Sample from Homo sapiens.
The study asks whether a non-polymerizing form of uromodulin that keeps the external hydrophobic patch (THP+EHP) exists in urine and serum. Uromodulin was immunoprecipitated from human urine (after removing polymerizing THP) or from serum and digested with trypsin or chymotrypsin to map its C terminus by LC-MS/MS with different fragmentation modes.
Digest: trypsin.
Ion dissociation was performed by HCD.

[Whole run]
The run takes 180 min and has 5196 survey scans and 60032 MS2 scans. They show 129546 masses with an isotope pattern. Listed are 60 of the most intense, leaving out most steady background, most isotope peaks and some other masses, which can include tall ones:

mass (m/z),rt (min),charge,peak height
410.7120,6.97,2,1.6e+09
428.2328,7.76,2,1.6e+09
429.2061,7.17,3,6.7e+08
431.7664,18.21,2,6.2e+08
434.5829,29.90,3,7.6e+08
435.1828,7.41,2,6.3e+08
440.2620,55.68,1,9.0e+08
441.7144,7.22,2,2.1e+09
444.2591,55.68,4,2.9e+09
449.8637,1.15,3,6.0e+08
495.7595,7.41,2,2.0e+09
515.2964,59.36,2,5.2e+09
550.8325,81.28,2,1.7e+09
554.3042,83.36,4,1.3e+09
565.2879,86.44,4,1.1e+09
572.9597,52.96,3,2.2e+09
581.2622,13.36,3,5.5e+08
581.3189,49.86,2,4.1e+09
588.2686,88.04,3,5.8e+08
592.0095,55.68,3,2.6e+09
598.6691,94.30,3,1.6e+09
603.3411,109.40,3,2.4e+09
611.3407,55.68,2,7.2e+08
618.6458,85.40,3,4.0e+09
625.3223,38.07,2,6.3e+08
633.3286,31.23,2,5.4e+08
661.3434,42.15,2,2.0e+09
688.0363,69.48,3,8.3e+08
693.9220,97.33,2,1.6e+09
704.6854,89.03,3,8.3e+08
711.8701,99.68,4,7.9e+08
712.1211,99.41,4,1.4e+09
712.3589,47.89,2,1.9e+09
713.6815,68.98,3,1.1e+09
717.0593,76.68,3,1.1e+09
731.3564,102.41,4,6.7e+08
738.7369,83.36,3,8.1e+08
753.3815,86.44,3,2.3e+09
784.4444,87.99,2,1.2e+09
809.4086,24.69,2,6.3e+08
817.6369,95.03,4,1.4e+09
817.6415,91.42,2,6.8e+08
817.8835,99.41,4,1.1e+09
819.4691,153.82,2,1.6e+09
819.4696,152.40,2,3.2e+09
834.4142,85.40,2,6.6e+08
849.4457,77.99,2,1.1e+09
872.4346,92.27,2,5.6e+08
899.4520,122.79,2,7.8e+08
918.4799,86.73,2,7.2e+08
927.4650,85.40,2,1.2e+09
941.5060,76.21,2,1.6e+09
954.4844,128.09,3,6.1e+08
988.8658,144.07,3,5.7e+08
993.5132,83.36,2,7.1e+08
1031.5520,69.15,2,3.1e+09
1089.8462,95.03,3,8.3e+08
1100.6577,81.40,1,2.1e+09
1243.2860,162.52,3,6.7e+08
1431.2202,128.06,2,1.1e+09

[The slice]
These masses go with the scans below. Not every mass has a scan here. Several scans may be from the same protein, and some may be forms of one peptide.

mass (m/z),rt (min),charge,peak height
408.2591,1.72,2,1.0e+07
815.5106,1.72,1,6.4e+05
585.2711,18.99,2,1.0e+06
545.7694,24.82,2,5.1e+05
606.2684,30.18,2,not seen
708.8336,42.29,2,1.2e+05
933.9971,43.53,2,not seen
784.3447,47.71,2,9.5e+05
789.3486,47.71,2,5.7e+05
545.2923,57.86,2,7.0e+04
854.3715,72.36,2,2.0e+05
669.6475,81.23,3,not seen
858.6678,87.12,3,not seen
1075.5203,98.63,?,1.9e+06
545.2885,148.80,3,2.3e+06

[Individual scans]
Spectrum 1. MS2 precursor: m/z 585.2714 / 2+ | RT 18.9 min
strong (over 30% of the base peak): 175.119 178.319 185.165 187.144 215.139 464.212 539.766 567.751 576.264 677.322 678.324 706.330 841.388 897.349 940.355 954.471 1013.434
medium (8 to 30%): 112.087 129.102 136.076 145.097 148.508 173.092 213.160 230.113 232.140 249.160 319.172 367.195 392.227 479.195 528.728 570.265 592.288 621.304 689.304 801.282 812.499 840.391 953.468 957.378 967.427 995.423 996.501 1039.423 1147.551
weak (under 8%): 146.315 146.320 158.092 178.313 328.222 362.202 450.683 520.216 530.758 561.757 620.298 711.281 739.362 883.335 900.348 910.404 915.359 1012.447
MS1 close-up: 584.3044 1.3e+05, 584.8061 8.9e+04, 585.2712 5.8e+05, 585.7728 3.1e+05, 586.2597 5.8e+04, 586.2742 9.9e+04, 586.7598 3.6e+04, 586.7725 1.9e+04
Ions assigned:
m/z 175.12: y1+ +R
m/z 232.14: y2+ +G
m/z 319.17: y3+ +S
m/z 592.29: y5+ +LC(cam)
m/z 706.33: y6+ +N
m/z 450.68: y8++ +GD(na)
m/z 957.38: y9+ +G
m/z 528.73: y10++ +V
m/z 213.16: b2+ +LV
m/z 464.21: b5+ +GGD(na)
m/z 995.42: b10+
m/z 158.09: y1-NH3+
m/z 689.30: y6-NH3+
m/z 883.34: y8-NH3+
m/z 940.36: y9-NH3+
m/z 1039.42: y10-NH3+
m/z 520.22: y10-NH3++
m/z 185.17: a2+
m/z 967.43: a10+
m/z 576.26: precursor-H2O++
m/z 112.09: imm R-NH3
Potential peptides: {"LVGGDNLC(cam)SGR + a sodium ion in place of a proton (+21.982 Da) (site open)": "90%"}
Source protein: CD5 antigen-like (CD5L, O43866)

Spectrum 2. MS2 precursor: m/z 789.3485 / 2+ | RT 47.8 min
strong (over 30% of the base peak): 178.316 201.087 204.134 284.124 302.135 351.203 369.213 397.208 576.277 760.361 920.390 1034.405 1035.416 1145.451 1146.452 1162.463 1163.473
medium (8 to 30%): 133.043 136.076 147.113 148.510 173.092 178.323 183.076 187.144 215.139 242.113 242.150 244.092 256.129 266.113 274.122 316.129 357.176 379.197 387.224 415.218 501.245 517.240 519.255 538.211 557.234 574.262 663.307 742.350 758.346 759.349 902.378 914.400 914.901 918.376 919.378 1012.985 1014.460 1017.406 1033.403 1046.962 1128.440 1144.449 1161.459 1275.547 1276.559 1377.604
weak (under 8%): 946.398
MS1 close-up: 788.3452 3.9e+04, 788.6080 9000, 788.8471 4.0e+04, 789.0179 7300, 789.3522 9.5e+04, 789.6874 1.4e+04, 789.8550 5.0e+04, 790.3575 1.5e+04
Ions assigned:
m/z 147.11: y1+ +K
m/z 204.13: y2+ +G
m/z 519.26: y4+ +PW(diox)
m/z 576.28: y5+ +G
m/z 663.31: y6+ +S
m/z 760.36: y7+ +P
m/z 920.39: y8+ +C(cam)
m/z 1035.42: y9+ +D
m/z 1163.47: y10+ +Q
m/z 1276.56: y11+ +L
m/z 1377.60: y12+ +T
m/z 201.09: b2+ +EA
m/z 302.14: b3+ +T
m/z 415.22: b4+ +L
m/z 501.25: y4-H2O+
m/z 742.35: y7-H2O+
m/z 902.38: y8-H2O+
m/z 1017.41: y9-H2O+
m/z 1146.45: y10-NH3+
m/z 183.08: b2-H2O+
m/z 284.12: b3-H2O+
m/z 397.21: b4-H2O+
m/z 173.09: a2+
m/z 387.22: a4+
m/z 187.14: internal TL-CO
m/z 215.14: internal TL
m/z 242.11: internal PSG
m/z 242.15: internal LQ
m/z 244.09: internal QD
m/z 316.13: internal PW(diox)
m/z 357.18: internal LQD
m/z 557.23: internal PSGPW(diox)
m/z 133.04: imm C(cam)
Potential peptides: {"EATLQDC(cam)PSGPW(diox)GK": "90%"}
Source protein: CD5 antigen-like (CD5L, O43866)

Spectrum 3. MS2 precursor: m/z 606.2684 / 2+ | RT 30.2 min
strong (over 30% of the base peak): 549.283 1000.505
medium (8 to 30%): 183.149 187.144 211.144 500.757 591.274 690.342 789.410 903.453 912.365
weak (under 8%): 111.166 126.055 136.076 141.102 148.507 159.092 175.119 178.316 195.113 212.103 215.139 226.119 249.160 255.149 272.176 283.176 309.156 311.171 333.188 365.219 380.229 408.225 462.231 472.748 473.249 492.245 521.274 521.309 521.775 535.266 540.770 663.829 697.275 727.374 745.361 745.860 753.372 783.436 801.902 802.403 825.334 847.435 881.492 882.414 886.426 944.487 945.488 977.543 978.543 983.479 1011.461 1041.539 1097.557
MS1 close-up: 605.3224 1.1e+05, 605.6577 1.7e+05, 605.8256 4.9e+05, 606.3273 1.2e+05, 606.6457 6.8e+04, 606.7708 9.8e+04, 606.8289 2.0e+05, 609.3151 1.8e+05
Ions assigned:
m/z 175.12: y1+ +R
m/z 697.28: y6+
m/z 825.33: y7+ +Q
m/z 912.37: y8+ +S
m/z 272.18: a2+
m/z 159.09: imm W
Potential peptides: {"WLSQMSC(cam)SGR": "60%"}
Source protein: CD5 antigen-like (CD5L, O43866), if the peptide is right

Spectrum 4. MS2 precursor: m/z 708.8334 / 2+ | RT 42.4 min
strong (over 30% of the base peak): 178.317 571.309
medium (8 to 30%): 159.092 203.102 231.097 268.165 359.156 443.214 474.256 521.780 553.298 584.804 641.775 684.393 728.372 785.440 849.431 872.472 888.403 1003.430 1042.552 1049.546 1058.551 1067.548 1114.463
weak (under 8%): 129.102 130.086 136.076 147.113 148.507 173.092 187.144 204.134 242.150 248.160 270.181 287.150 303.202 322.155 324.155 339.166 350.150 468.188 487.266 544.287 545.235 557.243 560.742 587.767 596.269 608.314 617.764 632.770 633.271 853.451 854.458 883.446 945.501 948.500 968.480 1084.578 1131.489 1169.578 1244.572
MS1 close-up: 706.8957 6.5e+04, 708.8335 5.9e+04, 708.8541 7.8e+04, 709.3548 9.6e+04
Ions assigned:
m/z 147.11: y1+ +K
m/z 204.13: y2+ +G
m/z 487.27: y4+ +PW
m/z 544.29: y5+ +G
m/z 728.37: y7+ +PS
m/z 888.40: y8+ +C(cam)
m/z 1003.43: y9+ +D
m/z 1131.49: y10+ +Q
m/z 1244.57: y11+ +L
m/z 173.09: b2+ +AT
m/z 129.10: y1-H2O+
m/z 130.09: y1-NH3+
m/z 1114.46: y10-NH3+
m/z 557.24: y10-H2O++
m/z 268.17: b3-H2O+
m/z 339.17: internal PSGP
m/z 159.09: imm W
Potential peptides: {"ATLQDC(cam)PSGPWGK": "99%"}
Source protein: CD5 antigen-like (CD5L, O43866)

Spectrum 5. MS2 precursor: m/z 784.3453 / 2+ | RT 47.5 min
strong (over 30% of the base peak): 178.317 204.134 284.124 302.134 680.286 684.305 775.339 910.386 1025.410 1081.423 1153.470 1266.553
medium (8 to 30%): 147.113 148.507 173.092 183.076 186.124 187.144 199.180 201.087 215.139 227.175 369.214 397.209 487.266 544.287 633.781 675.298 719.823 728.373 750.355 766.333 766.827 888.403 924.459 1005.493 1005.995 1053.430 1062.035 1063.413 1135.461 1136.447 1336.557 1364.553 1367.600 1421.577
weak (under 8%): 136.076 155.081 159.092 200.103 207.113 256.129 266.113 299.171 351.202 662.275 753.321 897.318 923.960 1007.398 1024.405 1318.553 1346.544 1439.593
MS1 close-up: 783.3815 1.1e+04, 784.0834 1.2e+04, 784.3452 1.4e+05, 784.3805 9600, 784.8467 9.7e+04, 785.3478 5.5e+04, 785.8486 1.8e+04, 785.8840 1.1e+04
Compared with scan 2, the neutral mass is about 10.01 Da lighter. Shared peaks include that scan's b2+, b3+, y1+ and y2+. Shifted by that mass: that scan's y9+ to 1025.41, y10+ to 1153.47, y11+ to 1266.55, y12+ to 1367.60.
Ions assigned:
m/z 147.11: y1+ +K
m/z 204.13: y2+ +G
m/z 487.27: y4+ +PW
m/z 544.29: y5+ +G
m/z 728.37: y7+ +PS
m/z 888.40: y8+ +C(cam)
m/z 1025.41: y9+ +D(na)
m/z 1153.47: y10+ +Q
m/z 1266.55: y11+ +L
m/z 633.78: y11++
m/z 1367.60: y12+ +T
m/z 684.31: y12++
m/z 719.82: y13++ +A
m/z 201.09: b2+ +EA
m/z 302.13: b3+ +T
m/z 680.29: b6+ +LQD(na)
m/z 1024.41: b9+ +C(cam)PS
m/z 1081.42: b10+ +G
m/z 1364.55: b12+ +PW
m/z 1421.58: b13+ +G
m/z 186.12: y2-H2O+
m/z 1007.40: y9-H2O+
m/z 1135.46: y10-H2O+
m/z 1136.45: y10-NH3+
m/z 675.30: y12-H2O++
m/z 183.08: b2-H2O+
m/z 284.12: b3-H2O+
m/z 397.21: b4-H2O+
m/z 662.28: b6-H2O+
m/z 1063.41: b10-H2O+
m/z 1346.54: b12-H2O+
m/z 173.09: a2+
m/z 1053.43: a10+
m/z 1336.56: a12+
m/z 775.34: precursor-H2O++
m/z 155.08: internal GP
m/z 187.14: internal TL-CO
m/z 215.14: internal TL
m/z 159.09: imm W
Potential peptides: {"EATLQDC(cam)PSGPWGK with a sodium ion in place of a proton (+21.982 Da); the site is not settled": "90%"}
Source protein: CD5 antigen-like (CD5L, O43866)

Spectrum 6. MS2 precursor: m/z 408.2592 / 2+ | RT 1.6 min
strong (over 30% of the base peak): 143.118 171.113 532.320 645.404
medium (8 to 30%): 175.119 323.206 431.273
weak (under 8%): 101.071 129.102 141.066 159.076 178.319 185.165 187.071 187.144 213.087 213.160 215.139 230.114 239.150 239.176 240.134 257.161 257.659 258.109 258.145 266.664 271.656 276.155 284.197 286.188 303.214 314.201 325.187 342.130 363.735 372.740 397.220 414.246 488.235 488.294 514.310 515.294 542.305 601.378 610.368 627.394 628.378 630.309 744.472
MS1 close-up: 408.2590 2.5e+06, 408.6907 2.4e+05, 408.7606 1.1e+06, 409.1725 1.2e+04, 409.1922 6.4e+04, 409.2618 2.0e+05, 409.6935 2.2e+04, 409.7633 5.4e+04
Ions assigned:
m/z 175.12: y1+ +R
m/z 303.21: y2+ +K
m/z 431.27: y3+ +Q
m/z 532.32: y4+ +T
m/z 266.66: y4++
m/z 645.40: y5+ +L
m/z 323.21: y5++
m/z 744.47: y6+ +V
m/z 372.74: y6++
m/z 171.11: b2+ +AV
m/z 284.20: b3+ +L
m/z 286.19: y2-NH3+
m/z 414.25: y3-NH3+
m/z 514.31: y4-H2O+
m/z 515.29: y4-NH3+
m/z 257.66: y4-H2O++
m/z 627.39: y5-H2O+
m/z 628.38: y5-NH3+
m/z 314.20: y5-H2O++
m/z 363.74: y6-H2O++
m/z 143.12: a2+
m/z 185.17: internal VL-CO
m/z 187.14: internal LT-CO
m/z 213.16: internal VL
m/z 215.14: internal LT
m/z 230.11: internal TQ
m/z 257.16: internal QK
m/z 101.07: imm Q
Potential peptides: {"AVLTQKR": "99%"}
Source protein: CD5 antigen-like (CD5L, O43866)

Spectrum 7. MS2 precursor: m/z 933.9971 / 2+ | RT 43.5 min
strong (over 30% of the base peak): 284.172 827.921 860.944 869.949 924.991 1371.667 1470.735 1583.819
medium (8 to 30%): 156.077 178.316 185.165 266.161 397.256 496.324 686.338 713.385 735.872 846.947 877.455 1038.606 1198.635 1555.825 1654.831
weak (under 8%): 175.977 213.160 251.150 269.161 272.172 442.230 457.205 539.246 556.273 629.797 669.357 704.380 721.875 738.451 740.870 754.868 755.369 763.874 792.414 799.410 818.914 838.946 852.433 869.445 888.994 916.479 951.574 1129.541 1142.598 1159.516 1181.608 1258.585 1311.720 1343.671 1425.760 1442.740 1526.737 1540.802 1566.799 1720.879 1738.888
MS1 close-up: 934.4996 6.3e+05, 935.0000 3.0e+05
Relative to scan 1, this peptide measures about 697.45 Da heavier. Shared peaks include scan 1's b2+. Shifted by that mass, divided by the ion's charge: scan 1's y8++ to 799.41 (y14++ here), y9+ to 1654.83 (y15+ here), y10++ to 877.46 (y16++ here).
Ions assigned:
m/z 284.17: y2+ +HK
m/z 397.26: y3+ +L
m/z 496.32: y4+ +V
m/z 738.45: y6+ +LE
m/z 951.57: y8+ +GR
m/z 1038.61: y9+ +S
m/z 1198.64: y10+ +C(cam)
m/z 1311.72: y11+ +L
m/z 1425.76: y12+ +N
m/z 713.39: y12++
m/z 1540.80: y13+ +D
m/z 799.41: y14++ +G
m/z 1654.83: y15+ +G
m/z 827.92: y15++
m/z 877.46: y16++ +V
m/z 213.16: b2+ +LV
m/z 442.23: b5+ +GGD
m/z 556.27: b6+ +N
m/z 669.36: b7+ +L
m/z 1129.54: b11+
m/z 1371.67: b13+ +LE
m/z 686.34: b13++
m/z 1470.74: b14+ +V
m/z 735.87: b14++
m/z 1583.82: b15+ +L
m/z 792.41: b15++
m/z 1720.88: b16+ +H
m/z 860.94: b16++
m/z 266.16: y2-H2O+
m/z 1181.61: y10-NH3+
m/z 704.38: y12-H2O++
m/z 818.91: y15-H2O++
m/z 539.25: b6-NH3+
m/z 1566.80: b15-NH3+
m/z 852.43: b16-NH3++
m/z 185.17: a2+
m/z 1343.67: a13+
m/z 1442.74: a14+
m/z 1555.83: a15+
m/z 924.99: precursor-H2O++
m/z 251.15: internal LH
Potential peptides: {"LVGGDNLC(cam)SGRLEVLHK": "99%"}
Source protein: CD5 antigen-like (CD5L, O43866)

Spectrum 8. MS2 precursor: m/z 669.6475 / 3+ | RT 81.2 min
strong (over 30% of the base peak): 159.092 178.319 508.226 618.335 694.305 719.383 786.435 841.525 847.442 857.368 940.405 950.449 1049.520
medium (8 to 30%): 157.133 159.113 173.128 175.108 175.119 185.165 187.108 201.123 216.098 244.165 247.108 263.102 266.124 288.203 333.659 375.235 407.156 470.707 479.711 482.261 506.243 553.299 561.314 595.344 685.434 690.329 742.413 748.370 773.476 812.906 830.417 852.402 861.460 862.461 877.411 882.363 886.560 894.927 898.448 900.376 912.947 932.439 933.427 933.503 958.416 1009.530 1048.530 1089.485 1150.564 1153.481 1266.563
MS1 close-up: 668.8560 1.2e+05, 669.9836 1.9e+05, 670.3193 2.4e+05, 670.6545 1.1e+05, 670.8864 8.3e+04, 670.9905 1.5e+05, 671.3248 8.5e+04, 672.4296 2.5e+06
Ions assigned:
m/z 175.12: y1+ +R
m/z 288.20: y2+ +L
m/z 375.24: y3+ +S
m/z 561.31: y4+ +W
m/z 618.34: y5+ +G
m/z 719.38: y6+ +T
m/z 847.44: y7+ +Q
m/z 950.45: y8+ +C
m/z 1049.52: y9+ +V
m/z 1150.56: y10+ +T
m/z 266.12: b2+ +HQ
m/z 508.23: b4+ +NQ
m/z 694.31: b5+ +W
m/z 857.37: b6+ +Y
m/z 958.42: b7+ +T
m/z 479.71: b7++
m/z 830.42: y7-NH3+
m/z 932.44: y8-H2O+
m/z 933.43: y8-NH3+
m/z 940.41: b7-H2O+
m/z 470.71: b7-H2O++
m/z 173.13: internal TV-CO
m/z 201.12: internal TV
m/z 159.09: imm W
Potential peptides: {"HQNQWYTVCQTGWSLR": "99%"}
Source protein: CD5 antigen-like (CD5L, O43866)

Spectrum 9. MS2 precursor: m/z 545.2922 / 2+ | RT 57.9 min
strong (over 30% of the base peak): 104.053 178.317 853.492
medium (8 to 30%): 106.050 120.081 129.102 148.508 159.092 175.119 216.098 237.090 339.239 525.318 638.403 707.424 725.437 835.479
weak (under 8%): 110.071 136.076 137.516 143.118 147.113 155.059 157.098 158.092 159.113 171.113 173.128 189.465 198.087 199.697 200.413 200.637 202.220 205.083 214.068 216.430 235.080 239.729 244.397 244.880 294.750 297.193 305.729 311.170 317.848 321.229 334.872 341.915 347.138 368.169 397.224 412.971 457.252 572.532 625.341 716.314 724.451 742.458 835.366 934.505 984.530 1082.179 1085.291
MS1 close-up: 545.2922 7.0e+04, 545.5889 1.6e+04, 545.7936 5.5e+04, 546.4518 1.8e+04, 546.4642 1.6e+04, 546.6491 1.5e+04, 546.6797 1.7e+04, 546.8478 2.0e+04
Ions assigned:
m/z 106.05: y1+ +S
m/z 237.09: y2+ +M
m/z 339.24: b3+ +KPI
m/z 525.32: b4+ +W
m/z 638.40: b5+ +L
m/z 725.44: b6+ +S
m/z 853.49: b7+ +Q
m/z 984.53: b8+ +M
m/z 347.14: y3-H2O+
m/z 321.23: b3-H2O+
m/z 707.42: b6-H2O+
m/z 835.48: b7-H2O+
m/z 397.22: internal PIW
m/z 104.05: imm M
m/z 159.09: imm W
Potential peptides: {"KPIWLSQMS": "99%"}
Source protein: CD5 antigen-like (CD5L, O43866)

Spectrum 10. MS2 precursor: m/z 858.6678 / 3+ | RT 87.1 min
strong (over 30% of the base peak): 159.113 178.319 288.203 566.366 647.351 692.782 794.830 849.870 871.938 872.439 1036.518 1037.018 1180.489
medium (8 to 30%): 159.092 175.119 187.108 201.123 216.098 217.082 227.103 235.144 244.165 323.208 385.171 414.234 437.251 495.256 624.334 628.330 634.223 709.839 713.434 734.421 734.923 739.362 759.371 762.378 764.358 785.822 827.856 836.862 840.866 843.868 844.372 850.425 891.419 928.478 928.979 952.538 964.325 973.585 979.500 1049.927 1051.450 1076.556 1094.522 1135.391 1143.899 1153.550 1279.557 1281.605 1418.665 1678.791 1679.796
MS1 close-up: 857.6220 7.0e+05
Ions assigned:
m/z 175.12: y1+ +R
m/z 288.20: y2+ +L
m/z 647.35: y5+ +PFD
m/z 762.38: y6+ +D
m/z 891.42: y7+ +E
m/z 1051.45: y8+ +C(cam)
m/z 1180.49: y9+ +E
m/z 1279.56: y10+ +V
m/z 216.10: b2+ +NT
m/z 964.33: b15++
m/z 1143.90: b18++ +PFD
m/z 1135.39: b18-NH3++
m/z 159.09: imm W
Potential peptides: {"NTC(cam)NHDEDTWVEC(cam)EDPFDLR with a sodium ion in place of a proton (+21.982 Da) (unlocalised)": "40%"}
Source protein: CD5 antigen-like (CD5L, O43866), if the peptide is right

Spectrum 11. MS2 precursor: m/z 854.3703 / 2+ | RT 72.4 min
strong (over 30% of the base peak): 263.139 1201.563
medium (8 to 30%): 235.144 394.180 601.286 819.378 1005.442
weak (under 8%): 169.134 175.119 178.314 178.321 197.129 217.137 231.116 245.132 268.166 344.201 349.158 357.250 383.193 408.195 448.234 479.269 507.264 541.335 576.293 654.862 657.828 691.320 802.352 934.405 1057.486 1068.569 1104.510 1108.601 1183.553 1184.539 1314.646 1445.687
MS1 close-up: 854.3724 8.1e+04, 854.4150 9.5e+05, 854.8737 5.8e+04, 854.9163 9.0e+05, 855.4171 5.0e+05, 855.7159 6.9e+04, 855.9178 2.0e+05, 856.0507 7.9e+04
Ions assigned:
m/z 1057.49: b8+
Potential peptides: {"HQNQWYTVC(cam)QTGW": "50%"}
Source protein: CD5 antigen-like (CD5L, O43866), if the peptide is right

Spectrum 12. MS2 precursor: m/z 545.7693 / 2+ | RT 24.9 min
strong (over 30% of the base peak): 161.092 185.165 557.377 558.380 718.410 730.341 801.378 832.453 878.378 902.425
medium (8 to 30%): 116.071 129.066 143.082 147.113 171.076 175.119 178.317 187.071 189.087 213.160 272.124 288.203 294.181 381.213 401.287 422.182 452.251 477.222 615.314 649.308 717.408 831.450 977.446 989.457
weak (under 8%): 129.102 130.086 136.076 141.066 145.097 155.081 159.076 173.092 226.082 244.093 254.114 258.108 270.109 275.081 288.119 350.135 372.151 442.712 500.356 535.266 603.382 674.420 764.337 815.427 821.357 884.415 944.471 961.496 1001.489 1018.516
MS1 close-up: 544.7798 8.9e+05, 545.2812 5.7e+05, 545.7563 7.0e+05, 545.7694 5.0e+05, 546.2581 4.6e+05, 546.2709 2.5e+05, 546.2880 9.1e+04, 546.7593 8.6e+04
Relative to scan 1, this peptide measures about 79.00 Da lighter. Recurring here: that scan's b2+ and y1+. Moved by the same mass: that scan's y9+ to 878.38.
Ions assigned:
m/z 175.12: y1+ +R
m/z 422.18: y4+ +CSG
m/z 535.27: y5+ +L
m/z 649.31: y6+ +N
m/z 764.34: y7+ +D
m/z 821.36: y8+ +G
m/z 878.38: y9+ +G
m/z 977.45: y10+ +V
m/z 213.16: b2+ +LV
m/z 185.17: a2+
Potential peptides: {"LVGGDNLCSGR": "99%"}
Source protein: CD5 antigen-like (CD5L, O43866)

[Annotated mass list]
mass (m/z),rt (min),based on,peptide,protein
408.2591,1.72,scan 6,AVLTQKR,CD5L
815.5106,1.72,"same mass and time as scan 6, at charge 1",AVLTQKR,CD5L
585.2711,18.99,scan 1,"LVGGDNLC(cam)SGR and a sodium ion in place of a proton (+21.982 Da), position not fixed by the fragments",CD5L
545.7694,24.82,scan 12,LVGGDNLCSGR,CD5L
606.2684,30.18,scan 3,WLSQMSC(cam)SGR (uncertain),"CD5L, if the peptide is right"
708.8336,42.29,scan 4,ATLQDC(cam)PSGPWGK,CD5L
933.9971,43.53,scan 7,LVGGDNLC(cam)SGRLEVLHK,CD5L
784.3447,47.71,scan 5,"EATLQDC(cam)PSGPWGK and a sodium ion in place of a proton (+21.982 Da), position not fixed by the fragments",CD5L
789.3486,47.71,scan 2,EATLQDC(cam)PSGPW(diox)GK,CD5L
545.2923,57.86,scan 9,KPIWLSQMS,CD5L
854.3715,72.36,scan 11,HQNQWYTVC(cam)QTGW (uncertain),"CD5L, if the peptide is right"
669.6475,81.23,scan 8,HQNQWYTVCQTGWSLR,CD5L
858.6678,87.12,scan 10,"NTC(cam)NHDEDTWVEC(cam)EDPFDLR plus a sodium ion in place of a proton (+21.982 Da), site not determined (only a guess)","CD5L, if the peptide is right"
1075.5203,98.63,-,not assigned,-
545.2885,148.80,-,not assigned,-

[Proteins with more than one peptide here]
- Scans 1, 2, 4, 5, 6, 7, 8, 9 and 12: 7 peptides of CD5 antigen-like (CD5L, O43866). These scans cover residues 155-170, 184-190, 199-207, 212-225 and 246-262 of its 347 residues. Scans 3, 10 and 11 may belong here too.